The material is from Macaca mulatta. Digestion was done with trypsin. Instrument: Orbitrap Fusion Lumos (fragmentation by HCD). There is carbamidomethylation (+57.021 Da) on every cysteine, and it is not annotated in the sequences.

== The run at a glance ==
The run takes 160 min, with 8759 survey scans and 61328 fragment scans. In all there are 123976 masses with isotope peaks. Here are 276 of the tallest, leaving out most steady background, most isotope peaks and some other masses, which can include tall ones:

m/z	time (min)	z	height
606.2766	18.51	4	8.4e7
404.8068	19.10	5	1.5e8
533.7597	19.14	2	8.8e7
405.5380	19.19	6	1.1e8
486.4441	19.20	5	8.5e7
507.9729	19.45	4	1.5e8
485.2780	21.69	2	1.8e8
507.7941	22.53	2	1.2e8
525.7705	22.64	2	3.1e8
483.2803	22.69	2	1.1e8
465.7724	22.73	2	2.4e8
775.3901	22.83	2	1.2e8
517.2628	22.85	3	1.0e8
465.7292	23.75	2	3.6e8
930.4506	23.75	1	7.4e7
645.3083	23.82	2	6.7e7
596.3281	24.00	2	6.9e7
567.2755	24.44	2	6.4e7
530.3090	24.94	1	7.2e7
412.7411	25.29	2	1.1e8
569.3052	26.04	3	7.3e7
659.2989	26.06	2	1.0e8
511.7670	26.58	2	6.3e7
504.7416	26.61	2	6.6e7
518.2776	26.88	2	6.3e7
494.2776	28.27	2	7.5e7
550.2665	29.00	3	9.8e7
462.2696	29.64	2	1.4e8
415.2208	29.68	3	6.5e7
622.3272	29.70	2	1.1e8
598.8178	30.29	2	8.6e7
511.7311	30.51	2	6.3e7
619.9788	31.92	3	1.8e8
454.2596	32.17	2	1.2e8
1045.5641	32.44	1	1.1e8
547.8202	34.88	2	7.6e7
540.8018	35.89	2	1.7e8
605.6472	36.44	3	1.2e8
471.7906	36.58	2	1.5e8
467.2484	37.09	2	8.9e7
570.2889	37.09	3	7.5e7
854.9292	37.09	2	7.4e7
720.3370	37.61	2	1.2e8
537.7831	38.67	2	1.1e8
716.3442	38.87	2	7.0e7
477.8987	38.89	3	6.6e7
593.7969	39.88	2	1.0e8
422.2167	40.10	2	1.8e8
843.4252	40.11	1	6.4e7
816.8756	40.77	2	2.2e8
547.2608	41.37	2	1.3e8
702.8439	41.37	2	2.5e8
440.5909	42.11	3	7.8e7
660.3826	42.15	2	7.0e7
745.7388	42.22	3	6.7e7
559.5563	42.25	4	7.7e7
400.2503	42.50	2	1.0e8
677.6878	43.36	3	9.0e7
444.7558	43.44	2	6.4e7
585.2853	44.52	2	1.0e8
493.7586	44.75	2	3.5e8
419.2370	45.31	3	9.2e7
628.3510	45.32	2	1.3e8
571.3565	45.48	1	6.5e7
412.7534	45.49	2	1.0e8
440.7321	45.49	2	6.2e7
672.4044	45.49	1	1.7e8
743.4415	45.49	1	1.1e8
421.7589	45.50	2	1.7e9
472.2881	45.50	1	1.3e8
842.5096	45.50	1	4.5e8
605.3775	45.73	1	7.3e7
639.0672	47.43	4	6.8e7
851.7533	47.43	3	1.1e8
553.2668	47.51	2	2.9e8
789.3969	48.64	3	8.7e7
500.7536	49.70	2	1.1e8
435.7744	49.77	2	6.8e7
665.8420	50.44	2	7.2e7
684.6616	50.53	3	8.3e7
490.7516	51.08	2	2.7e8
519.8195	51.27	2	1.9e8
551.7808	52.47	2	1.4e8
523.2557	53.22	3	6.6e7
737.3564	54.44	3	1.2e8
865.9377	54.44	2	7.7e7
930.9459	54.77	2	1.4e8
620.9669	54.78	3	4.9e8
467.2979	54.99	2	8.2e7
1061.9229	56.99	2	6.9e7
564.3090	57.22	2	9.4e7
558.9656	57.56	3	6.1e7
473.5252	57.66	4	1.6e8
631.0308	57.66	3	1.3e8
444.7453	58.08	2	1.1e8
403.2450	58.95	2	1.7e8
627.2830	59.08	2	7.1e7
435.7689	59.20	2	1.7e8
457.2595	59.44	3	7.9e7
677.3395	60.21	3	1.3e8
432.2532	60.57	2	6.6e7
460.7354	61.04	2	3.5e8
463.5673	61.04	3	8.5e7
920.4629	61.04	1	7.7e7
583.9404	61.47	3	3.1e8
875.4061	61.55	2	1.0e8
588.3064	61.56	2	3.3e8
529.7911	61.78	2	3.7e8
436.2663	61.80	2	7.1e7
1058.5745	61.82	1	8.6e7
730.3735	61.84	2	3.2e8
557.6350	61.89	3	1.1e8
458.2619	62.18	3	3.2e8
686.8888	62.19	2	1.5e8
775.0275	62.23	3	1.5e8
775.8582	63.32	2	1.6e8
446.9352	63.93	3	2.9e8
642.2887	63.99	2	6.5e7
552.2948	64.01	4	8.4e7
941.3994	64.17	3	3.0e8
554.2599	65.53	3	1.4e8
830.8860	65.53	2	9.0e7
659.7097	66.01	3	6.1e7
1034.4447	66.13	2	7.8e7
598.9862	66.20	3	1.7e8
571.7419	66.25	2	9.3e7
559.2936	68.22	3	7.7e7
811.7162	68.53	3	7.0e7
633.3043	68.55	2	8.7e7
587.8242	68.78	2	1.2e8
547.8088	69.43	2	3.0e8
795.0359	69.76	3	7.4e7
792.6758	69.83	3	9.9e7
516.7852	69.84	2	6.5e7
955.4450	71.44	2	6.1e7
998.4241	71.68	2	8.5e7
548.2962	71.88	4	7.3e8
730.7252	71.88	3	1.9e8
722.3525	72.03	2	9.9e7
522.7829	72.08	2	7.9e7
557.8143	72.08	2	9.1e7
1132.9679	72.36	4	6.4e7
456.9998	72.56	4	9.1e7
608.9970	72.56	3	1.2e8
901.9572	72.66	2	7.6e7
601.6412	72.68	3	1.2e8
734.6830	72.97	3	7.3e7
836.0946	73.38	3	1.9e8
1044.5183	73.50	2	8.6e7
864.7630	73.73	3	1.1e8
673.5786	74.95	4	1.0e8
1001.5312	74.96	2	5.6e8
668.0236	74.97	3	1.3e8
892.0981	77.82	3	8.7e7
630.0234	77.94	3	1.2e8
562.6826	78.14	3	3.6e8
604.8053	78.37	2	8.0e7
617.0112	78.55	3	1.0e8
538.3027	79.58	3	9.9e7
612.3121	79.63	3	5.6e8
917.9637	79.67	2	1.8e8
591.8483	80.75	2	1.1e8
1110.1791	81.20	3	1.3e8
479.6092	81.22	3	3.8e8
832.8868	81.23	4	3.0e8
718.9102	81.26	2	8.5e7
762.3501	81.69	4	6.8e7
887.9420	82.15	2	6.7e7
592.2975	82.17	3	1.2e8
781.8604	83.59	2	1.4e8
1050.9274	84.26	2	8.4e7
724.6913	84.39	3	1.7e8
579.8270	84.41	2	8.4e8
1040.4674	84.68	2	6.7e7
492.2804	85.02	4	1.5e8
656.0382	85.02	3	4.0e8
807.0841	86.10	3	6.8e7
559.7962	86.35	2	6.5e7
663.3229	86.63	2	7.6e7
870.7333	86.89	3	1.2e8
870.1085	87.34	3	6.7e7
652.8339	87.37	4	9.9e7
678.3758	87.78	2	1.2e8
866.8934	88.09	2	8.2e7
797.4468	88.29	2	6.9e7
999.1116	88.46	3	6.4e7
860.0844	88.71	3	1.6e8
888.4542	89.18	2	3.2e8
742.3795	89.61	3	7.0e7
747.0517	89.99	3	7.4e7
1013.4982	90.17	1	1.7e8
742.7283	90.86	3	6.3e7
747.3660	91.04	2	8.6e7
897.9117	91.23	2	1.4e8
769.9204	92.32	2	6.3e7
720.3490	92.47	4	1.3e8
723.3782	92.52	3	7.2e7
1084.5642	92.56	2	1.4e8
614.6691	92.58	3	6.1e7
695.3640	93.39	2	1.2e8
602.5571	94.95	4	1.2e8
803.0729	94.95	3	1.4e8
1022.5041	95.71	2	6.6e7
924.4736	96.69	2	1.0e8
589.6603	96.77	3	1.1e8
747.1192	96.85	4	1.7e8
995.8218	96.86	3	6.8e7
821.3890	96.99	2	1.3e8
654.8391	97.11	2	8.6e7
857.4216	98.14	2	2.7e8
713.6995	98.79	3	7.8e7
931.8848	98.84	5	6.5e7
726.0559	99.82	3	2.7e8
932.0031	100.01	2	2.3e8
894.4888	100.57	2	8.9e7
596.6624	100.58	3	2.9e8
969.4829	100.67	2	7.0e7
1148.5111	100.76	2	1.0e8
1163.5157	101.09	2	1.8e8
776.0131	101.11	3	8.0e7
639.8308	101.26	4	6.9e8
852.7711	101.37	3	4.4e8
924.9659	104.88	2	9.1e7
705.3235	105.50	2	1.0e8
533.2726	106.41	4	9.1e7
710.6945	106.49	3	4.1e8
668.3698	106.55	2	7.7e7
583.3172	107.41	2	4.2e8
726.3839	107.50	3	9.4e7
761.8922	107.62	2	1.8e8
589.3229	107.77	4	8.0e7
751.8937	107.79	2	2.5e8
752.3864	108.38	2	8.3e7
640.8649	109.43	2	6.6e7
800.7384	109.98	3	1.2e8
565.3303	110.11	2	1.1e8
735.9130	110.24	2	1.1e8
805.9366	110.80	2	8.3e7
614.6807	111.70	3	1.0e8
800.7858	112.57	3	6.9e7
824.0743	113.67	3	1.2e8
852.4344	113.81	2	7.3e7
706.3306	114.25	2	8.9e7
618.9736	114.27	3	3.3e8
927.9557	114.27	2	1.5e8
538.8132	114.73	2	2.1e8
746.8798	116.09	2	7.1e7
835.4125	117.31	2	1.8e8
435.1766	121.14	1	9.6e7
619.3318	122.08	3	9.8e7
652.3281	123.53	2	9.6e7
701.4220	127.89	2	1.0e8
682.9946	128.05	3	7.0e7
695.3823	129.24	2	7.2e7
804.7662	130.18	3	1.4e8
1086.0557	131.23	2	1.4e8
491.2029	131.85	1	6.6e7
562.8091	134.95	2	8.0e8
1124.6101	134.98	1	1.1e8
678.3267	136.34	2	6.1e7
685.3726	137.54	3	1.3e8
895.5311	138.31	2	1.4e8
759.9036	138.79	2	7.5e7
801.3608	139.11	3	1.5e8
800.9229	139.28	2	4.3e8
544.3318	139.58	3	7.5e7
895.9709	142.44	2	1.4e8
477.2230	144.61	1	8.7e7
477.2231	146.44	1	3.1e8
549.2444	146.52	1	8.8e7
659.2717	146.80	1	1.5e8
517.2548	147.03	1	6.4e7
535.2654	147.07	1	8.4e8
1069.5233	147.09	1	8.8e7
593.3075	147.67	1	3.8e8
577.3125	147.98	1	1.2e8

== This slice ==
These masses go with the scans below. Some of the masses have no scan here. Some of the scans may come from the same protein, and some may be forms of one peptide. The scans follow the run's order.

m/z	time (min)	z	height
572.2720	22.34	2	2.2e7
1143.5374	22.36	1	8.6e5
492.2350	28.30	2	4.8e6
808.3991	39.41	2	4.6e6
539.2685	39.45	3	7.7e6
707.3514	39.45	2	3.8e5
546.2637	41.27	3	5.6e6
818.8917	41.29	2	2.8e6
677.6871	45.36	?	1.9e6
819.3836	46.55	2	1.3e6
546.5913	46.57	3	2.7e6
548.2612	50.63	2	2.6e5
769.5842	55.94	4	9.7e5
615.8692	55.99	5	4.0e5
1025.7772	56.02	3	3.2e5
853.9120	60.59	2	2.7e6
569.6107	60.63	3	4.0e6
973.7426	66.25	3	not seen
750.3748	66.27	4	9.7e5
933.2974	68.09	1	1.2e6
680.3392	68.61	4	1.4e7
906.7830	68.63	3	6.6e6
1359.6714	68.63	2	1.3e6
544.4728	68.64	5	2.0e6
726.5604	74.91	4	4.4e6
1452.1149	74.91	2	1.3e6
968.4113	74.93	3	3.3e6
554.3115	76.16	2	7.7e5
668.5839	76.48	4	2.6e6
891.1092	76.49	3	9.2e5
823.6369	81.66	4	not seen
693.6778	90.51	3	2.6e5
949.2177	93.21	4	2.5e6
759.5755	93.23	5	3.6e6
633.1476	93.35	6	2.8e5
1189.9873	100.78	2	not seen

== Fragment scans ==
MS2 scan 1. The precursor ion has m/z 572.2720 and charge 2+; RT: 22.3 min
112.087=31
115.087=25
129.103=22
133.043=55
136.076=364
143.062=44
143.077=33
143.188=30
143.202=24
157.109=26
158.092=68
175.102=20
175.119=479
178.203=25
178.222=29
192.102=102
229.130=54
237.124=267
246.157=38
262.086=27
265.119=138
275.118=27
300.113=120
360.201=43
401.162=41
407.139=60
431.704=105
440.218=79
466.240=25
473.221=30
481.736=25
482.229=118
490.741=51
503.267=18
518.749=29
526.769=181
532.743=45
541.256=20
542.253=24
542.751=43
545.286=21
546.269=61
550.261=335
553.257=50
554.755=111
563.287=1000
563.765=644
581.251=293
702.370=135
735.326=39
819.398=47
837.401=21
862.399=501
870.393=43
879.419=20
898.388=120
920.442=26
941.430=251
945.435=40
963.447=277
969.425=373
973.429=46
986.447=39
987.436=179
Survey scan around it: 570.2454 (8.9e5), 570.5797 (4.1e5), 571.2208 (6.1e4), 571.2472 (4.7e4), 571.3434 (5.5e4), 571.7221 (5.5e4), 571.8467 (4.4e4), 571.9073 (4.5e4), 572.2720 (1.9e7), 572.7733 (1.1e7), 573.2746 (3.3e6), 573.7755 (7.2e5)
What each peak is: 175.119: y1 +R, 246.157: y2 +A, 466.240: y4 +GY, 360.201: y6++ +RP, 879.419: y7 +C, 440.218: y7++, 490.741: y8++ +T, 265.119: b2 +YT, 581.251: b4 +CR, 735.326: b6 +PG, 898.388: b7 +Y, 969.425: b8 +A, 157.109: y1-H2O, 158.092: y1-NH3, 229.130: y2-NH3, 546.269: y5-NH3, 702.370: y6-NH3, 862.399: y7-NH3, 431.704: y7-NH3++, 963.447: y8-NH3, 481.736: y8-H2O++, 482.229: y8-NH3++, 407.139: b3-H2O, 237.124: a2, 553.257: a4, 870.393: a7, 941.430: a8, 563.765: parent-NH3++, 262.086: int(TC), 112.087: Imm-R-NH3, 133.043: Imm-C(cam), 136.076: Imm-Y
Top hit: YTCRPGYAR
How sure: confident, 99%
Source protein: C4b-binding protein alpha chain (EGK_01711, G7MEQ0)

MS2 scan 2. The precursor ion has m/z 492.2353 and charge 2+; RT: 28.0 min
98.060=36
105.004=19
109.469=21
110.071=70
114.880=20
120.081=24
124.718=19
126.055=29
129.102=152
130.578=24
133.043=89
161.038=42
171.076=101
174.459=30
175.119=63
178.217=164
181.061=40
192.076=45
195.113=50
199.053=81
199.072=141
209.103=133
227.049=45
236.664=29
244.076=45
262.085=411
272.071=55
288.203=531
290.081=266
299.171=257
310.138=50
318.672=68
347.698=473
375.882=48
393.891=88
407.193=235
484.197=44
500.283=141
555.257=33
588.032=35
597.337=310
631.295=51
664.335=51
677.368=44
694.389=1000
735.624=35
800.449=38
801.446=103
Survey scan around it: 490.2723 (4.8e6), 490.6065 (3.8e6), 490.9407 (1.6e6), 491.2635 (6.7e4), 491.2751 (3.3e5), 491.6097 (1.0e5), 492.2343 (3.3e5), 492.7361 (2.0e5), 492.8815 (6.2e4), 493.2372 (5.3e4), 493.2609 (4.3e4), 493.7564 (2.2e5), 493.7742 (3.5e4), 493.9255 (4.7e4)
What each peak is: 175.119: y1 +R, 288.203: y2 +I, 500.283: y4 +PD, 597.337: y5 +P, 299.171: y5++, 694.389: y6 +P, 347.698: y6++, 290.081: b2 +CE, 677.368: y6-NH3, 272.071: b2-H2O, 133.043: a1, 262.085: a2, 195.113: int(PP), 310.138: int(PPD), 407.193: int(PPPD)
Top hit: CEPPPDIR
How sure: confident, 99%
Source protein: C4b-binding protein alpha chain (EGK_01711, G7MEQ0)

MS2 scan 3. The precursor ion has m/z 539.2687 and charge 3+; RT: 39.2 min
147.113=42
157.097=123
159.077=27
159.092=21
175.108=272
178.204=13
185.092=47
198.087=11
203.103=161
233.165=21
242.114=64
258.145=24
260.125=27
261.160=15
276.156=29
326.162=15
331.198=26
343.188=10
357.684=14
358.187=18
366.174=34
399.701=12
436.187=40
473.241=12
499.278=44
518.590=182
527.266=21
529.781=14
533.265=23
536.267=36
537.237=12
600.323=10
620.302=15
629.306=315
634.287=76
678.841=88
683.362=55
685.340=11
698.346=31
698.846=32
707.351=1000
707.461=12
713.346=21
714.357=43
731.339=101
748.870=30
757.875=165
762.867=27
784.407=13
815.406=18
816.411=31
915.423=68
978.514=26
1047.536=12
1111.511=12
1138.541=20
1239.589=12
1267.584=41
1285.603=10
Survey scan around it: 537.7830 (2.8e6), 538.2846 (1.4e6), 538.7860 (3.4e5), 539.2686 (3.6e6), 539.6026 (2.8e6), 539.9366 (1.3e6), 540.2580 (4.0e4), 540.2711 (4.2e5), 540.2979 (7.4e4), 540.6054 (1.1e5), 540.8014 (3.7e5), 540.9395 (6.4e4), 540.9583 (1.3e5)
What each peak is: 147.113: y1 +K, 276.156: y2 +E, 436.187: y3 +C, 537.237: y4 +T, 634.287: y5 +P, 731.339: y6 +P, 366.174: y6++, 915.423: y8 +PS, 536.267: y9++ +R, 629.306: y10++ +W, 678.841: y11++ +V, 707.351: y12++ +G, 757.875: y13++ +T, 203.103: b2 +TT, 260.125: b3 +G, 258.145: y2-H2O, 1239.589: y10-H2O, 620.302: y10-H2O++, 698.346: y12-H2O++, 748.870: y13-H2O++, 185.092: b2-H2O, 242.114: b3-H2O, 527.266: b5-H2O, 683.362: b6-H2O, 175.108: a2, 533.265: parent-H2O+++, 157.097: int(GV), 159.077: int(TG), 343.188: int(WR), 499.278: int(GVWR), 159.092: Imm-W, 698.846: y12-H2O++ isotope
Top hit: TTGVWRPSPPTCEK
How sure: confident, 99%
Source protein: C4b-binding protein alpha chain (EGK_01711, G7MEQ0)

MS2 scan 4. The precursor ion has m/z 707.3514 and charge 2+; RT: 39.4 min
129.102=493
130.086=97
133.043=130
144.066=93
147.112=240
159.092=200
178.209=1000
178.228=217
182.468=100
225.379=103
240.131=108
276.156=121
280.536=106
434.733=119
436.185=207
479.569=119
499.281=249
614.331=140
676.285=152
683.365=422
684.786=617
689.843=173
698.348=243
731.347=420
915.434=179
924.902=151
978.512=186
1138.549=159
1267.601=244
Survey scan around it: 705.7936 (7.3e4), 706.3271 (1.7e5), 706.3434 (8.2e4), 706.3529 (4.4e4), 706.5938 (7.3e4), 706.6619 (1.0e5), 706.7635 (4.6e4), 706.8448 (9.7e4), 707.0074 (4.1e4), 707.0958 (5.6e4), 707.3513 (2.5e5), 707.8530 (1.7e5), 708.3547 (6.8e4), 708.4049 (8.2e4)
Compared with scan 3, this peptide measures about 202.10 Da lighter. The two peak together, so the shorter may have broken off the longer in the ion source. The peaks in common include that scan's y1, y2, y3, y6 and y8.
What each peak is: 147.112: y1 +K, 276.156: y2 +E, 436.185: y3 +C, 731.347: y6 +PPT, 915.434: y8 +PS, 499.281: b4, 683.365: b6 +PS, 978.512: b9 +PPT, 1138.549: b10 +C, 1267.601: b11 +E, 130.086: y1-NH3, 129.102: a2, 698.348: parent-H2O++, 133.043: Imm-C(cam), 159.092: Imm-W
Top hit: GVWRPSPPTCEK
How sure: probable, 90%
Source protein: C4b-binding protein alpha chain (EGK_01711, G7MEQ0)

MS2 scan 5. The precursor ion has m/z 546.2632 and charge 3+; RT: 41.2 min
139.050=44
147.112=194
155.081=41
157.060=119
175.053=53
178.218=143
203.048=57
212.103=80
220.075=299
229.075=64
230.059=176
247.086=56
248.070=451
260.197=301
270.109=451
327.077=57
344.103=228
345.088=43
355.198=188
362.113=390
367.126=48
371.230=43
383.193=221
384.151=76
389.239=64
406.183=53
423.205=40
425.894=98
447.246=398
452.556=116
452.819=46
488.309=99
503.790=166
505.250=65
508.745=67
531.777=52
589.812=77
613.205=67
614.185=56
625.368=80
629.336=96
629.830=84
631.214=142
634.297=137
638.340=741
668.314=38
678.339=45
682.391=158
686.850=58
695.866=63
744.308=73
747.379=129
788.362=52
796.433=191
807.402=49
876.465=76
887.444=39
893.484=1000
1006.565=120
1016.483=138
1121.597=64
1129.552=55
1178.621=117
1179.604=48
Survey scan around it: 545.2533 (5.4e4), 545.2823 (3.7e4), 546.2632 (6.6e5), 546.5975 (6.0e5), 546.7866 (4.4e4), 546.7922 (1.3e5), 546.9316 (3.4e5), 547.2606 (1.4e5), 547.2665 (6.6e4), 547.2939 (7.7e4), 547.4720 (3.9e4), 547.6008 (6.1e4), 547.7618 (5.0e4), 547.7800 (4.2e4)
What each peak is: 147.112: y1 +K, 260.197: y2 +I, 389.239: y3 +E, 488.309: y4 +V, 625.368: y5 +H, 682.391: y6 +G, 796.433: y7 +N, 893.484: y8 +P, 447.246: y8++, 1006.565: y9 +L, 503.790: y9++, 1121.597: y10 +D, 1178.621: y11 +G, 589.812: y11++, 638.340: y12++ +P, 425.894: y12+++, 248.070: b2 +CS, 362.113: b3 +N, 631.214: b6 +PGD, 744.308: b7 +L, 371.230: y3-H2O, 876.465: y8-NH3, 629.336: y12-H2O++, 629.830: y12-NH3++, 686.850: y13-NH3++, 230.059: b2-H2O, 344.103: b3-H2O, 345.088: b3-NH3, 613.205: b6-H2O, 614.185: b6-NH3, 220.075: a2, 155.081: int(PG), 212.103: int(NP), 270.109: int(PGD), 383.193: int(PGDL), 384.151: int(NPGD), 406.183: int(PNGH), 505.250: int(PNGHV), 634.297: int(PNGHVE)
Top hit: CSNPGDLPNGHVEIK
How sure: confident, 99%
Source protein: C4b-binding protein alpha chain (EGK_01711, G7MEQ0)

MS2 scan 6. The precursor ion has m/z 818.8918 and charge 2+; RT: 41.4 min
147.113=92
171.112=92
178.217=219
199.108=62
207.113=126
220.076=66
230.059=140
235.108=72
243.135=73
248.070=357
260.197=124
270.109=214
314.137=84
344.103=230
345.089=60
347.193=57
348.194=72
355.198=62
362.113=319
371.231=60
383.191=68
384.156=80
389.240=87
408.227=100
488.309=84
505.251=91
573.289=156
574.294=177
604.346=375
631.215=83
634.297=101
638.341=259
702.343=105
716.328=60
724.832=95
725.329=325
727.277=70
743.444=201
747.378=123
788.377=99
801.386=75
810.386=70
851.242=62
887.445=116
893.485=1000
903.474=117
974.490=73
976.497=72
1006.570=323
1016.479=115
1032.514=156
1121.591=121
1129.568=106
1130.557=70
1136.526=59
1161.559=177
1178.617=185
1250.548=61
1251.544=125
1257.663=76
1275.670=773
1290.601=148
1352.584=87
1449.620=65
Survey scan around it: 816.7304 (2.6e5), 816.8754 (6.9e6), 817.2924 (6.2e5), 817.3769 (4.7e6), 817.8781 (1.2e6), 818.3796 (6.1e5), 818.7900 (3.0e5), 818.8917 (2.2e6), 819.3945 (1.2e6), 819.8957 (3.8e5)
Same neutral mass as scan 5, at another charge and at about the same time. Recurring here: scan 5's y2, y3, y4, y8, y9, y10, y11 and y12++.
What each peak is: 147.113: y1 +K, 260.197: y2 +I, 389.240: y3 +E, 488.309: y4 +V, 893.485: y8, 1006.570: y9 +L, 1121.591: y10 +D, 1178.617: y11 +G, 1275.670: y12 +P, 638.341: y12++, 248.070: b2 +CS, 362.113: b3 +N, 631.215: b6 +PGD, 371.231: y3-H2O, 1257.663: y12-H2O, 230.059: b2-H2O, 344.103: b3-H2O, 345.089: b3-NH3, 727.277: b7-NH3, 220.076: a2, 810.386: parent-NH3++, 243.135: int(EI), 270.109: int(PGD), 383.191: int(PGDL), 505.251: int(PNGHV), 634.297: int(PNGHVE)
Top hit: CSNPGDLPNGHVEIK
How sure: confident, 99%
Source protein: C4b-binding protein alpha chain (EGK_01711, G7MEQ0)
Apparently also in the isolation window: AYLEEECPETLRK/2 at m/z 819.40, with 235.108: b2, 348.194: b3, 743.444: y6, 903.474: y7, 1032.514: y8, 1161.559: y9, 1290.601: y10

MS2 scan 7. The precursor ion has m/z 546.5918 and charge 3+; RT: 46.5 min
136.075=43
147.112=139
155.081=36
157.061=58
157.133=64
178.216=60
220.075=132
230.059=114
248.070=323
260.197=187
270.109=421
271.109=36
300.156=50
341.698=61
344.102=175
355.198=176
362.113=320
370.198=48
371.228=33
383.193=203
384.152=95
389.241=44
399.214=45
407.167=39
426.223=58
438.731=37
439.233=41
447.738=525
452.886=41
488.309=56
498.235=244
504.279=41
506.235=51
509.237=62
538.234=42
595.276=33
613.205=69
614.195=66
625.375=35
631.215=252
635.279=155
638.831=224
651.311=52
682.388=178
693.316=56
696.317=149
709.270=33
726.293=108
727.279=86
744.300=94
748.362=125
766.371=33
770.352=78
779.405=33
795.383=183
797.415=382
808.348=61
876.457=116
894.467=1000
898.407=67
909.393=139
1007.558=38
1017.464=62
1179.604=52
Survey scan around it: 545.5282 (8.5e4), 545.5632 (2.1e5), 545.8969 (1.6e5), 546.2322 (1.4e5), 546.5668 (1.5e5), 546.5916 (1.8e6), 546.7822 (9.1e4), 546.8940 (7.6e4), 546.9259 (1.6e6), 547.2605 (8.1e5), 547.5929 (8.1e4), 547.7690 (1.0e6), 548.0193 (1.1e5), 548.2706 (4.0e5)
Against scan 6, this peptide measures about 0.98 Da heavier. The peaks in common include that scan's b2, b3, b6, y1, y2, y3 and y4. Moved by the same mass, divided by the ion's charge: that scan's y8 to 894.467, y9 to 1007.558, y11 to 1179.604, y12++ to 638.831.
What each peak is: 147.112: y1 +K, 260.197: y2 +I, 389.241: y3 +E, 488.309: y4 +V, 625.375: y5 +H, 682.388: y6 +G, 341.698: y6++, 797.415: y7 +N[Deamidated], 399.214: y7++, 894.467: y8 +P, 447.738: y8++, 1007.558: y9 +L, 504.279: y9++, 1179.604: y11 +GD, 638.831: y12++ +P, 426.223: y12+++, 248.070: b2 +CS, 362.113: b3 +N, 631.215: b6 +PGD, 744.300: b7 +L, 371.228: y3-H2O, 779.405: y7-H2O, 876.457: y8-H2O, 438.731: y8-H2O++, 230.059: b2-H2O, 344.102: b3-H2O, 613.205: b6-H2O, 614.195: b6-NH3, 726.293: b7-H2O, 727.279: b7-NH3, 220.075: a2, 155.081: int(PG), 270.109: int(PGD), 383.193: int(PGDL), 384.152: int(NPGD), 407.167: int(PN[Deamidated]GH), 506.235: int(PN[Deamidated]GHV), 595.276: int(PGDLPN[Deamidated]), 635.279: int(PN[Deamidated]GHVE), 439.233: y8-H2O++ isotope
Top hit: CSNPGDLPN[Deamidated]GHVEIK
How sure: confident, 99%
Source protein: C4b-binding protein alpha chain (EGK_01711, G7MEQ0)

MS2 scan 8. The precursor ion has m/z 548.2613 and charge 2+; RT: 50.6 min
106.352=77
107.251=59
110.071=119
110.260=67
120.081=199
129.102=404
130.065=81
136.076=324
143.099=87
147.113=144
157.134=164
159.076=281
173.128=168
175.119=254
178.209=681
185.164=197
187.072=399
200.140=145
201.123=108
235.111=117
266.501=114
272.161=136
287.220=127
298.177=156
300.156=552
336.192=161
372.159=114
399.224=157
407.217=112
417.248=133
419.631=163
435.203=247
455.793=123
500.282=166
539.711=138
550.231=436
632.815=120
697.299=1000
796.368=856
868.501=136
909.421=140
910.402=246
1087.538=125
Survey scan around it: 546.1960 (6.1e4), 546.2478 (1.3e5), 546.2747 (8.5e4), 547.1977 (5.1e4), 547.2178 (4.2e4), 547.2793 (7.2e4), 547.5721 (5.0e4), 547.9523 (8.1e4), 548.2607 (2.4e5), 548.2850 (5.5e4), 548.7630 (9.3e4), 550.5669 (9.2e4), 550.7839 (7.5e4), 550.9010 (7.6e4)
What each peak is: 147.113: y1 +K, 435.203: y3 +CQ, 550.231: y4 +N[Deamidated], 697.299: y5 +F, 796.368: y6 +V, 187.072: b2 +DA, 300.156: b3 +I, 399.224: b4 +V, 129.102: y1-H2O, 159.076: a2, 272.161: a3, 120.081: Imm-F
Top hit: DAIVFN[Deamidated]CQK
How sure: confident, 98%
Source protein: C4b-binding protein alpha chain (EGK_01711, G7MEQ0)

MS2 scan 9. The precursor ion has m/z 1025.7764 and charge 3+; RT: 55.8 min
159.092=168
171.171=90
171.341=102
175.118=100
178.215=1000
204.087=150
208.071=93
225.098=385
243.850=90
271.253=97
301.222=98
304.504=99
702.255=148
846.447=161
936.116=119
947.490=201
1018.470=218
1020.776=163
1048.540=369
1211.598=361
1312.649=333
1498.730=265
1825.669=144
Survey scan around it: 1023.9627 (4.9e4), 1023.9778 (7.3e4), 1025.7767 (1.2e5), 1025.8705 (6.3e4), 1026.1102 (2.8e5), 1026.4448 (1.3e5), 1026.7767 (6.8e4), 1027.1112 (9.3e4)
What each peak is: 175.118: y1 +R, 846.447: y6, 947.490: y7 +T, 1048.540: y8 +T, 1211.598: y9 +Y, 1312.649: y10 +T, 1498.730: y11 +W, 225.098: b2 +SH, 702.255: b6, 159.092: Imm-W
Top hit: SHSDQM[Oxidation]LTCNSDGQWTYTTFCVHKR
How sure: probable, 90%
Source protein: C4b-binding protein alpha chain (EGK_01711, G7MEQ0)

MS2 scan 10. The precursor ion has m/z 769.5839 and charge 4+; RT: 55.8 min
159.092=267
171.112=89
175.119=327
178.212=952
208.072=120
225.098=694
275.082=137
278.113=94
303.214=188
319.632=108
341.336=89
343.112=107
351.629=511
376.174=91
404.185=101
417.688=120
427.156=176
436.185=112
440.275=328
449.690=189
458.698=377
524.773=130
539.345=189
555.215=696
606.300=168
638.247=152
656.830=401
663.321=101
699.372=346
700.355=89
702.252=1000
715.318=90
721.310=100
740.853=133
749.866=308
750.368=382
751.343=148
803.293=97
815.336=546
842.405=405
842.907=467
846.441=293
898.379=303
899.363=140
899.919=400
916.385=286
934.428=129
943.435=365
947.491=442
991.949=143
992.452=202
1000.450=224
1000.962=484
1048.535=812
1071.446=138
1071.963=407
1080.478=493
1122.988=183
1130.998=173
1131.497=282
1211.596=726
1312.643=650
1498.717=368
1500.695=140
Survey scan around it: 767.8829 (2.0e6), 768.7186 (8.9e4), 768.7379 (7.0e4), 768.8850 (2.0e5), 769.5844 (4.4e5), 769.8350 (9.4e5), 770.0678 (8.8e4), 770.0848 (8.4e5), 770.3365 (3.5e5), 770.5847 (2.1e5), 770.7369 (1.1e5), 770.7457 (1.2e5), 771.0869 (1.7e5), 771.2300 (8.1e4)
The same neutral mass as scan 9, in a different charge state and at about the same time. Recurring here: scan 9's b6, y1, y6, y7, y8, y9, y10 and y11.
What each peak is: 175.119: y1 +R, 303.214: y2 +K, 440.275: y3 +H, 539.345: y4 +V, 699.372: y5 +C, 846.441: y6 +F, 947.491: y7 +T, 1048.535: y8 +T, 524.773: y8++, 1211.596: y9 +Y, 606.300: y9++, 1312.643: y10 +T, 656.830: y10++, 1498.717: y11 +W, 749.866: y11++, 842.405: y13++ +GQ, 899.919: y14++ +D, 943.435: y15++ +S, 1000.450: y16++ +N, 1080.478: y17++ +C, 1130.998: y18++ +T, 225.098: b2 +SH, 427.156: b4 +SD, 555.215: b5 +Q, 278.113: b5++, 702.252: b6 +M[Oxidation], 351.629: b6++, 815.336: b7 +L, 916.385: b8 +T, 458.698: b8++, 740.853: y11-H2O++, 934.428: y15-H2O++, 991.949: y16-NH3++, 1071.963: y17-NH3++, 343.112: b6-NH3++, 898.379: b8-H2O, 899.363: b8-NH3, 449.690: b8-H2O++, 275.082: int(CN), 159.092: Imm-W, 750.368: y11++ isotope, 842.907: y13++ isotope, 992.452: y16-NH3++ isotope, 1131.497: y18++ isotope
Top hit: SHSDQM[Oxidation]LTCNSDGQWTYTTFCVHKR
How sure: confident, 99%
Source protein: C4b-binding protein alpha chain (EGK_01711, G7MEQ0)

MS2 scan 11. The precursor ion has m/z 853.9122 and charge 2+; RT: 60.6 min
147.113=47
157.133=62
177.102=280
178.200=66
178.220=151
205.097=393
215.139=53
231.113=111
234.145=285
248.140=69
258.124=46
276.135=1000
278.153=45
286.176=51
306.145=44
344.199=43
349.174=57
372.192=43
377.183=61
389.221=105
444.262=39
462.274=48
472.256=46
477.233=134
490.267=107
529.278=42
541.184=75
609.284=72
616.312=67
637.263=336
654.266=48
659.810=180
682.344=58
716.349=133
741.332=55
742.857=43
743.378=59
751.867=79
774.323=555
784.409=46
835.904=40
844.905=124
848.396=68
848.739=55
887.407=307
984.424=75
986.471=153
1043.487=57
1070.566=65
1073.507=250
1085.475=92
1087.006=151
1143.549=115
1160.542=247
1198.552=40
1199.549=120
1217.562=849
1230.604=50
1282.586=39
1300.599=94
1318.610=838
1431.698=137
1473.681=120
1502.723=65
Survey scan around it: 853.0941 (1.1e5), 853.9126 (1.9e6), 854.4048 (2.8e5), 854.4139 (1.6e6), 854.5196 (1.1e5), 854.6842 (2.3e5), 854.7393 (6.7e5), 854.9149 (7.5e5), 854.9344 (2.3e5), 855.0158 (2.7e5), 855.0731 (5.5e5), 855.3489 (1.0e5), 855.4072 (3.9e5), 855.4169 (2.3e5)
What each peak is: 147.113: y1 +K, 234.145: y2 +S, 349.174: y3 +D, 477.233: y5 +GA, 637.263: y6 +C, 774.323: y7 +H, 887.407: y8 +I, 986.471: y9 +V, 1073.507: y10 +S, 1160.542: y11 +S, 1217.562: y12 +G, 609.284: y12++, 1318.610: y13 +T, 659.810: y13++, 1431.698: y14 +L, 716.349: y14++, 1502.723: y15 +A, 751.867: y15++, 205.097: b2 +GF, 276.135: b3 +A, 389.221: b4 +L, 490.267: b5 +T, 1070.566: b11, 1230.604: b12 +C, 1473.681: b15 +GAD, 1199.549: y12-H2O, 1300.599: y13-H2O, 742.857: y15-H2O++, 258.124: b3-H2O, 472.256: b5-H2O, 529.278: b6-H2O, 616.312: b7-H2O, 177.102: a2, 248.140: a3, 462.274: a5, 844.905: parent-H2O++, 215.139: int(LT), 286.176: int(ALT)
Top hit: GFALTGSSVIHCGADSK
How sure: confident, 99%
Source protein: a variant or close relative of C4b-binding protein alpha chain (EGK_01711, G7MEQ0)

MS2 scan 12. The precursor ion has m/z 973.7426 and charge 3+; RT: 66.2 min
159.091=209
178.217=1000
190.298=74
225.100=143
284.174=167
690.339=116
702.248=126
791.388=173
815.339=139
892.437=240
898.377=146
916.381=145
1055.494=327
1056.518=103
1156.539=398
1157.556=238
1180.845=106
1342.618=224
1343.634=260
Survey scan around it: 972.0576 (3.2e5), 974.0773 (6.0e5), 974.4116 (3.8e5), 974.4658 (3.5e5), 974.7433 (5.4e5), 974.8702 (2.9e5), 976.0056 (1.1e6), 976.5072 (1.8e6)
Against scan 10, the neutral mass is about 156.10 Da lighter. Shared peaks include that scan's b2, b6, b7 and b8. Shifted by that mass: scan 10's y3 to 284.174 (y2 here), y6 to 690.339 (y5 here), y7 to 791.388 (y6 here), y8 to 892.437 (y7 here), y9 to 1055.494 (y8 here).
What each peak is: 284.174: y2 +HK, 690.339: y5 +FCV, 791.388: y6 +T, 892.437: y7 +T, 1055.494: y8 +Y, 1156.539: y9 +T, 1342.618: y10 +W, 225.100: b2 +SH, 702.248: b6, 815.339: b7 +L, 916.381: b8 +T, 898.377: b8-H2O, 159.091: Imm-W
Top hit: SHSDQM[Oxidation]LTCNSDGQWTYTTFCVHK
How sure: probable, 90%
Source protein: C4b-binding protein alpha chain (EGK_01711, G7MEQ0)

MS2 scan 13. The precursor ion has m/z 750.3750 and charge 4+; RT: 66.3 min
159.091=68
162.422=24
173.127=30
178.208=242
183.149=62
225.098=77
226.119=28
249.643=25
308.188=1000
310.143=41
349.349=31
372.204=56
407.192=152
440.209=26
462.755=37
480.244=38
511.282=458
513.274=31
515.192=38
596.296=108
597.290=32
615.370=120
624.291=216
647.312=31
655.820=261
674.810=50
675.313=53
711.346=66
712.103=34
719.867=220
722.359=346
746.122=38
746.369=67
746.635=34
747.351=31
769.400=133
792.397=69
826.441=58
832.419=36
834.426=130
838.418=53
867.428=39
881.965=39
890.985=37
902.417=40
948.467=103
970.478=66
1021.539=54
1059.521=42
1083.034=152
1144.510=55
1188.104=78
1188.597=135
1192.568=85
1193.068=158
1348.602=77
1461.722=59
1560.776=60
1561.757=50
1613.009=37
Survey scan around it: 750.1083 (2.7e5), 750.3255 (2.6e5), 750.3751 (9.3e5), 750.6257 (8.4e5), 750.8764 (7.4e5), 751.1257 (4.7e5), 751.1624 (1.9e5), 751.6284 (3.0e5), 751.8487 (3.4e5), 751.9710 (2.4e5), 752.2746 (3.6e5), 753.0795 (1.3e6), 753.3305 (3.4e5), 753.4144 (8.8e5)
What each peak is: 615.370: y5, 308.188: y5++, 462.755: y8++ +PPD, 511.282: y9++ +P, 655.820: y11++ +CE, 719.867: y12++ +K, 480.244: y12+++, 769.400: y13++ +V, 513.274: y13+++, 970.478: y16++ +CEI, 1083.034: y18++ +PQ, 722.359: y18+++, 1188.104: y20++ +PL, 792.397: y20+++, 624.291: b6, 834.426: b8 +PL, 1348.602: b12, 674.810: b12++, 1560.776: b14 +IV, 1192.568: b21++, 711.346: y12-NH3++, 596.296: a6, 746.122: parent-NH3++++, 225.098: int(SH), 226.119: int(PQ), 310.143: int(PPD), 407.192: int(PPPD), 515.192: int(PQCE), 159.091: Imm-W, 675.313: b12++ isotope, 746.369: parent-NH3++++ isotope, 1188.597: y20++ isotope, 1193.068: b21++ isotope
Top hit: GVGWSHPLPQCEIVKCEPPPDIRNGR
How sure: probable, 90%
Source protein: C4b-binding protein alpha chain (EGK_01711, G7MEQ0)

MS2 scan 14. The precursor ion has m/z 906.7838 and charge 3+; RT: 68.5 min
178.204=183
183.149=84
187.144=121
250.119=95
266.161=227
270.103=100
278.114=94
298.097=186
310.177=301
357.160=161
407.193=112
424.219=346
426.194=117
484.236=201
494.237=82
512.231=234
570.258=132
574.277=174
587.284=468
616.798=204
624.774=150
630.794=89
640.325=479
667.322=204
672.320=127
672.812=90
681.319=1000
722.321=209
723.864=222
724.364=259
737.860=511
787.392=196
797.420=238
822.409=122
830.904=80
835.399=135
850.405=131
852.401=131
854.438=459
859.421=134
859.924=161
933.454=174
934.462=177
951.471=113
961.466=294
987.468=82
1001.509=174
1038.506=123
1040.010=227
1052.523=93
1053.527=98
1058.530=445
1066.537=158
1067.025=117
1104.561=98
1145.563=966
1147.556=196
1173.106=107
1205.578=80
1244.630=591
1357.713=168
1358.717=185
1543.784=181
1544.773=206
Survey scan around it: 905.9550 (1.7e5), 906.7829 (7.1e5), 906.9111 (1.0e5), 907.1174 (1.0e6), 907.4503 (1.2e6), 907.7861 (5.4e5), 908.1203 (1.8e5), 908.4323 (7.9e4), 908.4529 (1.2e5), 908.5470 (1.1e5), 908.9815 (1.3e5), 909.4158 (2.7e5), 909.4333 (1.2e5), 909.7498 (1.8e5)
What each peak is: 310.177: y2 +YK, 424.219: y3 +N, 587.284: y4 +Y, 797.420: y6 +PI, 854.438: y7 +G, 1001.509: y8 +F, 1058.530: y9 +G, 1145.563: y10 +S, 1244.630: y11 +V, 1357.713: y12 +I, 1543.784: y14 +GE, 1040.010: y19++, 512.231: b4, 640.325: b5 +K, 852.401: b7 +PD, 951.471: b8 +V, 1038.506: b9 +S, 616.798: b11++ +HG, 681.319: b12++ +E, 737.860: b13++ +I, 787.392: b14++ +V, 830.904: b15++ +S, 859.421: b16++ +G, 961.466: b18++ +FG, 1066.537: b20++ +PI, 407.193: y3-NH3, 570.258: y4-NH3, 357.160: b3-H2O, 933.454: b8-H2O, 672.320: b12-H2O++, 187.144: a2, 484.236: a4, 250.119: int(YN-CO), 266.161: int(HK), 270.103: int(CH-CO), 278.114: int(YN), 298.097: int(CH), 426.194: int(CHK), 859.924: b16++ isotope, 934.462: b8-H2O isotope, 1358.717: y12 isotope
Top hit: ITCHKPDVSHGEIVSGFGPIYNYK
How sure: confident, 99%
Source protein: C4b-binding protein alpha chain (EGK_01711, G7MEQ0)

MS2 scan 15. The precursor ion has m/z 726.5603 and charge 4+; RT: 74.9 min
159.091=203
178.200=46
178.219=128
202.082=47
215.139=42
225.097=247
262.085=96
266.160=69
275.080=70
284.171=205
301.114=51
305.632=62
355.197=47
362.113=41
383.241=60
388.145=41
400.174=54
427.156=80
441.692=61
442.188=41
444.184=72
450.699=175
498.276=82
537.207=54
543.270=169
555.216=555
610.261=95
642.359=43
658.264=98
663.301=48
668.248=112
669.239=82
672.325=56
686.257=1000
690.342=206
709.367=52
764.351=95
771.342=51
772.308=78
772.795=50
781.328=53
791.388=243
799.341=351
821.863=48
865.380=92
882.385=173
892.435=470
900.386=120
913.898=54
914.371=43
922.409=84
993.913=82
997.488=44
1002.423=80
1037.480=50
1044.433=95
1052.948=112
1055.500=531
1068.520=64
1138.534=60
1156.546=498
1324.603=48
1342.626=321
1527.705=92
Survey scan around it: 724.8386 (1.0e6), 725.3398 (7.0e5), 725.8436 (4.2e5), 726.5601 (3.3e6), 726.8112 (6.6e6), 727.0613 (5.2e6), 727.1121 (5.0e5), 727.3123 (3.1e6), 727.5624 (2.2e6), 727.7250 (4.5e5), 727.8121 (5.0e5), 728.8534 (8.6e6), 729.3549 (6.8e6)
Relative to scan 12, this peptide measures about 15.99 Da lighter. Recurring here: that scan's b2, y2, y5, y6, y7, y8, y9 and y10. Shifted by that mass: that scan's b6 to 686.257, b7 to 799.341, b8 to 900.386.
What each peak is: 284.171: y2 +HK, 383.241: y3 +V, 543.270: y4 +C, 690.342: y5 +F, 791.388: y6 +T, 892.435: y7 +T, 1055.500: y8 +Y, 1156.546: y9 +T, 1342.626: y10 +W, 1527.705: y12 +GQ, 764.351: y12++, 821.863: y13++ +D, 865.380: y14++ +S, 922.409: y15++ +N, 1002.423: y16++ +C, 1052.948: y17++ +T, 225.097: b2 +SH, 427.156: b4 +SD, 555.216: b5 +Q, 686.257: b6 +M, 799.341: b7 +L, 400.174: b7++, 900.386: b8 +T, 450.699: b8++, 266.160: y2-H2O, 1037.480: y8-H2O, 1138.534: y9-H2O, 663.301: y10-NH3++, 913.898: y15-NH3++, 993.913: y16-NH3++, 1044.433: y17-NH3++, 537.207: b5-H2O, 668.248: b6-H2O, 781.328: b7-H2O, 882.385: b8-H2O, 441.692: b8-H2O++, 442.188: b8-NH3++, 772.795: b14-NH3++, 658.264: a6, 771.342: a7, 202.082: int(NS), 215.139: int(LT), 262.085: int(TC), 275.080: int(CN), 301.114: int(DGQ), 362.113: int(CNS), 388.145: int(SDGQ), 159.091: Imm-W
Top hit: SHSDQMLTCNSDGQWTYTTFCVHK
How sure: confident, 98%
Source protein: C4b-binding protein alpha chain (EGK_01711, G7MEQ0)

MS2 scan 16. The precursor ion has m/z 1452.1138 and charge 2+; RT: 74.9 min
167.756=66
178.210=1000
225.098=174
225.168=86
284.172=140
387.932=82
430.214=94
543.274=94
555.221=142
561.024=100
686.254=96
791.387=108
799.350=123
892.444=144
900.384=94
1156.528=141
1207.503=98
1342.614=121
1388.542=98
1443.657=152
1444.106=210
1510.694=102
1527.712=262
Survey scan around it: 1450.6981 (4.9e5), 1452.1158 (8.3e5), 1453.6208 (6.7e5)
The same neutral mass as scan 15, at another charge and at about the same time. Shared peaks include scan 15's b8, y2, y4, y6, y7, y9, y10 and y12.
What each peak is: 284.172: y2 +HK, 543.274: y4 +CV, 791.387: y6 +TF, 892.444: y7 +T, 1156.528: y9 +TY, 1342.614: y10 +W, 1527.712: y12 +GQ, 225.098: b2 +SH, 555.221: b5 +SDQ, 686.254: b6 +M, 799.350: b7 +L, 900.384: b8 +T, 1510.694: y12-NH3
Top hit: SHSDQMLTCNSDGQWTYTTFCVHK
How sure: confident, 99%
Source protein: C4b-binding protein alpha chain (EGK_01711, G7MEQ0)

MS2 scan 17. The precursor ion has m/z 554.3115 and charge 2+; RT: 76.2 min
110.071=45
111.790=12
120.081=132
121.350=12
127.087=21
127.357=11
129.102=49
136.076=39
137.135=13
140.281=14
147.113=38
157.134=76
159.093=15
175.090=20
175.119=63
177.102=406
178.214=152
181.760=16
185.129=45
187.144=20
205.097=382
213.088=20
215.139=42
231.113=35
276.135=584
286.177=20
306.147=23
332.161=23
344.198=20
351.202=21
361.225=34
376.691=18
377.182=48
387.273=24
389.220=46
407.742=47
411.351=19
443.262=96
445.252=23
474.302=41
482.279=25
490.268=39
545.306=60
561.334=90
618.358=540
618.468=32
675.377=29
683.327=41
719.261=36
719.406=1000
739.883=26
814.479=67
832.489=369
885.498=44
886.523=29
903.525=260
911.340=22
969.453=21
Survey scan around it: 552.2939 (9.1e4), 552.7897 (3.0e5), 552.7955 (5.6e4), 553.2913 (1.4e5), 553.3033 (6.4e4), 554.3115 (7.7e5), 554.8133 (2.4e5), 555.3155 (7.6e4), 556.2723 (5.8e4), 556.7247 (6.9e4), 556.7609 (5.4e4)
What each peak is: 175.119: y1 +R, 387.273: y3 +VI, 474.302: y4 +S, 561.334: y5 +S, 618.358: y6 +G, 719.406: y7 +T, 832.489: y8 +L, 903.525: y9 +A, 205.097: b2 +GF, 276.135: b3 +A, 389.220: b4 +L, 490.268: b5 +T, 351.202: y7-H2O++, 814.479: y8-H2O, 407.742: y8-H2O++, 443.262: y9-H2O++, 177.102: a2, 361.225: a4, 545.306: parent-H2O++, 157.134: int(AL-CO), 185.129: int(AL), 187.144: int(LT-CO), 215.139: int(LT), 286.177: int(ALT), 120.081: Imm-F
Top hit: GFALTGSSVIR
How sure: confident, 99%
Source protein: C4b-binding protein alpha chain (EGK_01711, G7MEQ0)

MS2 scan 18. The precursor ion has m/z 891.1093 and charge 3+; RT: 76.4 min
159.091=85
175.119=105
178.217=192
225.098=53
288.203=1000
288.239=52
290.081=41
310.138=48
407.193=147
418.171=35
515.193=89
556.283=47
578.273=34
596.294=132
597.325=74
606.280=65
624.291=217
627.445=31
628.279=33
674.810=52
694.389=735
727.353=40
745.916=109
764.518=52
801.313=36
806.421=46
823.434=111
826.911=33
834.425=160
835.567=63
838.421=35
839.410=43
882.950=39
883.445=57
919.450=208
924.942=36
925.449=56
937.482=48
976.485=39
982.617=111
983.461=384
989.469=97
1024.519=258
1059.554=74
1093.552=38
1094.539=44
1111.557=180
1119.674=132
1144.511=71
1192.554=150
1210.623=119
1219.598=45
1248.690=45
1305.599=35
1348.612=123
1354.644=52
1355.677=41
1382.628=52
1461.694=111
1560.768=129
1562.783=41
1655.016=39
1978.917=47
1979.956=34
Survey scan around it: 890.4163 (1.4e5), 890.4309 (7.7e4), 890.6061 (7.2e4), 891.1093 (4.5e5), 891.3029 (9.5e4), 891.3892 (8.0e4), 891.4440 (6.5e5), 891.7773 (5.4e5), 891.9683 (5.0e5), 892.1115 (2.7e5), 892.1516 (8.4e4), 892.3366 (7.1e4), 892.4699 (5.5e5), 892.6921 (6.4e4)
Compared with scan 13, the neutral mass is about 327.16 Da lighter. Shared peaks include that scan's b6, b8, b12, b12++, b14 and b21++. Shifted by that mass, divided by the ion's charge: scan 13's y5 to 288.203 (y2 here), y12++ to 556.283 (y9++ here), y18++ to 919.450 (y15++ here), y20++ to 1024.519 (y17++ here).
What each peak is: 175.119: y1 +R, 288.203: y2 +I, 694.389: y6, 823.434: y7 +E, 983.461: y8 +C, 1111.557: y9 +K, 556.283: y9++, 1210.623: y10 +V, 919.450: y15++, 1024.519: y17++ +PL, 624.291: b6, 834.425: b8 +PL, 1348.612: b12, 674.810: b12++, 1461.694: b13 +I, 1560.768: b14 +V, 924.942: b16++ +KC, 989.469: b17++ +E, 1192.554: b21++, 1093.552: y9-H2O, 1094.539: y9-NH3, 606.280: b6-H2O, 596.294: a6, 225.098: int(SH), 290.081: int(CE), 310.138: int(PPD), 407.193: int(PPPD), 515.193: int(PQCE), 628.279: int(PQCEI), 159.091: Imm-W, 925.449: b16++ isotope
Top hit: GVGWSHPLPQCEIVKCEPPPDIR
How sure: confident, 99%
Source protein: C4b-binding protein alpha chain (EGK_01711, G7MEQ0)
Apparently also in the isolation window: YEGGQEHFAHLLILR/2 at m/z 891.97, with 764.518: y6, 801.313: b7, 982.617: y8, 1119.674: y9

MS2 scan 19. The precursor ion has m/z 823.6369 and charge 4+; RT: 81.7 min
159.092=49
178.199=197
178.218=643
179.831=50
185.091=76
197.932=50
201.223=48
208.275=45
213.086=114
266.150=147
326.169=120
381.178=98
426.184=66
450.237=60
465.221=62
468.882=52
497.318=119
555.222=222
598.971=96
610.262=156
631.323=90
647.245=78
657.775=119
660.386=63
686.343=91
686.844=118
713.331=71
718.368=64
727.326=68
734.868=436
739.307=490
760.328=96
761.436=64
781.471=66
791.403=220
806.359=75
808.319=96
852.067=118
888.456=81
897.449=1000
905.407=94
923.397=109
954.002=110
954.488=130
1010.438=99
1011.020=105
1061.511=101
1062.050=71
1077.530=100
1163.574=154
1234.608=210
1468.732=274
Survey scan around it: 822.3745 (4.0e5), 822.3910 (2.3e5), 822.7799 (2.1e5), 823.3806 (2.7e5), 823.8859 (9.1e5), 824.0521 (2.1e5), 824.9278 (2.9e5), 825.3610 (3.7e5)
What each peak is: 497.318: y4, 660.386: y5 +Y, 761.436: y6 +T, 1163.574: y9 +SWE, 1234.608: y10 +A, 686.343: y11++ +H, 1468.732: y12 +P, 734.868: y12++, 791.403: y13++ +I, 897.449: y15++ +PD, 954.002: y16++ +L, 1011.020: y17++ +N, 185.091: b2 +PS, 450.237: b5 +PPA, 610.262: b6 +C, 739.307: b7 +E, 923.397: b9 +PS, 1010.438: b10 +S, 888.456: y15-H2O++, 213.086: int(PD), 266.150: int(PPA), 326.169: int(LPD), 555.222: int(PPACE), 631.323: int(PDIPHA), 647.245: int(PSSCTN), 159.092: Imm-W, 686.844: y11++ isotope
Top hit: PSPPACEPSSCTNLPDIPHASWETYPRPK
How sure: confident, 99%
Source protein: C4b-binding protein alpha chain (EGK_01711, G7MEQ0)

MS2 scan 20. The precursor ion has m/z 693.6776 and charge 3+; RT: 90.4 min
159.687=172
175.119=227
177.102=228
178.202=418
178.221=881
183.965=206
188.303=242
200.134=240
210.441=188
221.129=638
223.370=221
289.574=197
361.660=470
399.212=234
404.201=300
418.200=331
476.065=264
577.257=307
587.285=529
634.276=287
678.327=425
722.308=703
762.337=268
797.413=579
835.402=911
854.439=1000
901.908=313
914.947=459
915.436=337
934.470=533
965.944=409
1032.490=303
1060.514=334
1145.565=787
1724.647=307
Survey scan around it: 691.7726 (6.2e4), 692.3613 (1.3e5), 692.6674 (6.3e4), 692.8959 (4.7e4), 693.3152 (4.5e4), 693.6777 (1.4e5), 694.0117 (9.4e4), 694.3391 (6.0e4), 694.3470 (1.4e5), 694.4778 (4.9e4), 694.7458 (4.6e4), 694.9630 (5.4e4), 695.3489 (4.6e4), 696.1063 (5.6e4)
Relative to scan 14, the neutral mass is about 639.32 Da lighter. Recurring here: that scan's y4, y6, y7 and y10. Moved by the same mass, divided by the ion's charge: scan 14's b12++ to 361.660 (b7++ here), b13++ to 418.200 (b8++ here).
What each peak is: 587.285: y4, 797.413: y6 +PI, 399.212: y6++, 854.439: y7 +G, 1145.565: y10 +SGF, 722.308: b7, 361.660: b7++, 835.402: b8 +I, 418.200: b8++, 934.470: b9 +V, 1060.514: b11-H2O
Top hit: PDVSHGEIVSGFGPIYNYK
How sure: probable, 90%
Source protein: C4b-binding protein alpha chain (EGK_01711, G7MEQ0)

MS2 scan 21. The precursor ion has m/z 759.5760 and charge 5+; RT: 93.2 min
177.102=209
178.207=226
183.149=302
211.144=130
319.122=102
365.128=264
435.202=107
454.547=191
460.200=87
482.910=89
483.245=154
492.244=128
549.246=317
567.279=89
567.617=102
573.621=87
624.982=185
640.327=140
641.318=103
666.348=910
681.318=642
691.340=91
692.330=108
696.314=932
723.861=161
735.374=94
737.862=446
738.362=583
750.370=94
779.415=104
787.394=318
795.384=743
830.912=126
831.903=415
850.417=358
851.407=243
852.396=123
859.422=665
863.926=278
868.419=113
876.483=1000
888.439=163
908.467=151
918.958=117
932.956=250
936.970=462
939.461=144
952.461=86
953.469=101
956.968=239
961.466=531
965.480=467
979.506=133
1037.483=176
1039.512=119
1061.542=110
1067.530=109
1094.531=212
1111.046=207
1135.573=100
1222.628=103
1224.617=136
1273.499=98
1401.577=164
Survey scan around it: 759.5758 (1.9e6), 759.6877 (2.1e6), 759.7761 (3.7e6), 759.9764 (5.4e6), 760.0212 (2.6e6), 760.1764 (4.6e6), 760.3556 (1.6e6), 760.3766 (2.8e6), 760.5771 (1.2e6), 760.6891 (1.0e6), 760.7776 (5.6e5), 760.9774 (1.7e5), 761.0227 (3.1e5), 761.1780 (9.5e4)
Against scan 14, the neutral mass is about 1075.51 Da heavier. The peaks in common include scan 14's b5, b12++, b13++, b14++, b15++, b16++ and b18++.
What each peak is: 435.202: y3 +CQK, 549.246: y4 +N, 696.314: y5 +F, 795.384: y6 +V, 908.467: y7 +I, 979.506: y8 +A, 1094.531: y9 +D, 1222.628: y10 +K, 750.370: y12++ +NY, 831.903: y13++ +Y, 888.439: y14++ +I, 936.970: y15++ +P, 624.982: y15+++, 965.480: y16++ +G, 1067.530: y18++ +GF, 1111.046: y19++ +S, 640.327: b5, 681.318: b12++, 454.547: b12+++, 737.862: b13++ +I, 492.244: b13+++, 787.394: b14++ +V, 830.912: b15++ +S, 859.422: b16++ +G, 932.956: b17++ +F, 961.466: b18++ +G, 641.318: b18+++, 956.968: y16-NH3++, 850.417: b16-H2O++, 952.461: b18-H2O++, 183.149: int(PI-CO), 211.144: int(PI), 779.415: int(PIYNYK), 738.362: b13++ isotope
Top hit: ITCHKPDVSHGEIVSGFGPIYNYKDAIVFNCQK
How sure: confident, 99%
Source protein: C4b-binding protein alpha chain (EGK_01711, G7MEQ0)
Apparently also in the isolation window: GFCWCVDKYGQPLPGYTTK/3 at m/z 759.69, with 365.128: b3, 666.348: y6, 876.483: y8, 1401.577: b11

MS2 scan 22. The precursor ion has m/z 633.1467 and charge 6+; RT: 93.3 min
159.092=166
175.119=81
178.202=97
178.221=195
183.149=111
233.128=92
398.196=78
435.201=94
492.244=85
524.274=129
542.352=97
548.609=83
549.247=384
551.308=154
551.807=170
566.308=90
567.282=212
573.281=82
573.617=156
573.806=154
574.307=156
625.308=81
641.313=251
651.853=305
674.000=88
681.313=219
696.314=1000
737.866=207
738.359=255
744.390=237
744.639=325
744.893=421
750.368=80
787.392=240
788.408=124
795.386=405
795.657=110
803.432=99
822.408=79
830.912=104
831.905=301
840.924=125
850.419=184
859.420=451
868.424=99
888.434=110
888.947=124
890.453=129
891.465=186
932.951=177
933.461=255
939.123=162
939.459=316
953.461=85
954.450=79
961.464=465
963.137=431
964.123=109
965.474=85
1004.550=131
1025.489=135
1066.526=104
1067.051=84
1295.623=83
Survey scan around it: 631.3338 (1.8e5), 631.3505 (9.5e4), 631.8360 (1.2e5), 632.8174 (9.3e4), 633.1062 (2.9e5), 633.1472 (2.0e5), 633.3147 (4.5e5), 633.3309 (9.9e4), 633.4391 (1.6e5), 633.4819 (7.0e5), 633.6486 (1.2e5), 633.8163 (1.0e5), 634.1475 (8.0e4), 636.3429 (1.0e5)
The same neutral mass as scan 21, in a different charge state and at about the same time. The peaks in common include that scan's y3, y4, y5, y6, y12++, y13++, y14++ and y16++.
What each peak is: 435.201: y3 +CQK, 549.247: y4 +N, 696.314: y5 +F, 795.386: y6 +V, 398.196: y6++, 750.368: y12++, 831.905: y13++ +Y, 888.434: y14++ +I, 965.474: y16++ +GP, 681.313: b12++, 737.866: b13++ +I, 492.244: b13+++, 787.392: b14++ +V, 830.912: b15++ +S, 859.420: b16++ +G, 573.281: b16+++, 932.951: b17++ +F, 961.464: b18++ +G, 641.313: b18+++, 1066.526: b20++ +PI, 939.123: b25+++, 933.461: b8-H2O, 822.408: b15-NH3++, 850.419: b16-H2O++, 573.617: b16+++ isotope, 939.459: b25+++ isotope
Top hit: ITCHKPDVSHGEIVSGFGPIYNYKDAIVFNCQK
How sure: probable, 90%
Source protein: C4b-binding protein alpha chain (EGK_01711, G7MEQ0)

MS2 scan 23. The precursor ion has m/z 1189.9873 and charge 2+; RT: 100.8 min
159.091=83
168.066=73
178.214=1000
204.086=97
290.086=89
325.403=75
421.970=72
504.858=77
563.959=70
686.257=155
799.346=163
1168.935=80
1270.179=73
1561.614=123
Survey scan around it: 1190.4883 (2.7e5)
What each peak is: 686.257: b6, 799.346: b7 +L, 1561.614: b14, 159.091: Imm-W
Top hit: SHSDQMLTCNSDGQWTYTTF
How sure: possible, 60%
Source protein: C4b-binding protein alpha chain (EGK_01711, G7MEQ0), if the peptide is right

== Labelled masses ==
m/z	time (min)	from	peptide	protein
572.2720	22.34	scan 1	YTCRPGYAR	C4b-binding protein alpha chain (G7MEQ0)
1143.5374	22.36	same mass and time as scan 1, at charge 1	YTCRPGYAR	C4b-binding protein alpha chain (G7MEQ0)
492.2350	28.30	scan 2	CEPPPDIR	C4b-binding protein alpha chain (G7MEQ0)
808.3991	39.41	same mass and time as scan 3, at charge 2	TTGVWRPSPPTCEK	C4b-binding protein alpha chain (G7MEQ0)
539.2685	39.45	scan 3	TTGVWRPSPPTCEK	C4b-binding protein alpha chain (G7MEQ0)
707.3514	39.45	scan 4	GVWRPSPPTCEK	C4b-binding protein alpha chain (G7MEQ0)
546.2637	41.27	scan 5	CSNPGDLPNGHVEIK	C4b-binding protein alpha chain (G7MEQ0)
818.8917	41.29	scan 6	CSNPGDLPNGHVEIK	C4b-binding protein alpha chain (G7MEQ0)
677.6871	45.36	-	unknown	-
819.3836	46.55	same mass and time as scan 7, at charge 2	CSNPGDLPN[Deamidated]GHVEIK	C4b-binding protein alpha chain (G7MEQ0)
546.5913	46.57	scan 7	CSNPGDLPN[Deamidated]GHVEIK	C4b-binding protein alpha chain (G7MEQ0)
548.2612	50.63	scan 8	DAIVFN[Deamidated]CQK	C4b-binding protein alpha chain (G7MEQ0)
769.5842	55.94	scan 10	SHSDQM[Oxidation]LTCNSDGQWTYTTFCVHKR	C4b-binding protein alpha chain (G7MEQ0)
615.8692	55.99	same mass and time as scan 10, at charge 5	SHSDQM[Oxidation]LTCNSDGQWTYTTFCVHKR	C4b-binding protein alpha chain (G7MEQ0)
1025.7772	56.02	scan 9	SHSDQM[Oxidation]LTCNSDGQWTYTTFCVHKR	C4b-binding protein alpha chain (G7MEQ0)
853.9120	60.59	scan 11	GFALTGSSVIHCGADSK	a variant or close relative of C4b-binding protein alpha chain (G7MEQ0)
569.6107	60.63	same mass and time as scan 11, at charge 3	GFALTGSSVIHCGADSK	a variant or close relative of C4b-binding protein alpha chain (G7MEQ0)
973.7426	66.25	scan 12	SHSDQM[Oxidation]LTCNSDGQWTYTTFCVHK	C4b-binding protein alpha chain (G7MEQ0)
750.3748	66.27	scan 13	GVGWSHPLPQCEIVKCEPPPDIRNGR	C4b-binding protein alpha chain (G7MEQ0)
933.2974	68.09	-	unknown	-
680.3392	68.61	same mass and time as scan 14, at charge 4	ITCHKPDVSHGEIVSGFGPIYNYK	C4b-binding protein alpha chain (G7MEQ0)
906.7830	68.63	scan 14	ITCHKPDVSHGEIVSGFGPIYNYK	C4b-binding protein alpha chain (G7MEQ0)
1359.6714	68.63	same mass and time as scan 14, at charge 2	ITCHKPDVSHGEIVSGFGPIYNYK	C4b-binding protein alpha chain (G7MEQ0)
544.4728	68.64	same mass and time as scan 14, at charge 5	ITCHKPDVSHGEIVSGFGPIYNYK	C4b-binding protein alpha chain (G7MEQ0)
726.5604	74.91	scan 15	SHSDQMLTCNSDGQWTYTTFCVHK	C4b-binding protein alpha chain (G7MEQ0)
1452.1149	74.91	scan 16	SHSDQMLTCNSDGQWTYTTFCVHK	C4b-binding protein alpha chain (G7MEQ0)
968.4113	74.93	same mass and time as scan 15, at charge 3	SHSDQMLTCNSDGQWTYTTFCVHK	C4b-binding protein alpha chain (G7MEQ0)
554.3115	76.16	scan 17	GFALTGSSVIR	C4b-binding protein alpha chain (G7MEQ0)
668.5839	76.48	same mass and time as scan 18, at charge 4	GVGWSHPLPQCEIVKCEPPPDIR	C4b-binding protein alpha chain (G7MEQ0)
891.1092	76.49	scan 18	GVGWSHPLPQCEIVKCEPPPDIR	C4b-binding protein alpha chain (G7MEQ0)
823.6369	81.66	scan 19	PSPPACEPSSCTNLPDIPHASWETYPRPK	C4b-binding protein alpha chain (G7MEQ0)
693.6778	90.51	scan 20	PDVSHGEIVSGFGPIYNYK	C4b-binding protein alpha chain (G7MEQ0)
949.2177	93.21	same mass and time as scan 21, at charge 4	ITCHKPDVSHGEIVSGFGPIYNYKDAIVFNCQK	C4b-binding protein alpha chain (G7MEQ0)
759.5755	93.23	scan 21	ITCHKPDVSHGEIVSGFGPIYNYKDAIVFNCQK	C4b-binding protein alpha chain (G7MEQ0)
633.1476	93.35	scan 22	ITCHKPDVSHGEIVSGFGPIYNYKDAIVFNCQK	C4b-binding protein alpha chain (G7MEQ0)
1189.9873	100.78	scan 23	SHSDQMLTCNSDGQWTYTTF (uncertain)	C4b-binding protein alpha chain (G7MEQ0), if the peptide is right

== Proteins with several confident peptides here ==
- Scans 1, 2, 3, 4, 5, 6, 7, 8, 9, 10, 11, 12, 13, 14, 15, 16, 17, 18, 19, 20, 21 and 22: 16 peptides of C4b-binding protein alpha chain (EGK_01711, G7MEQ0) or of its close relatives. Scan 23 may belong here too.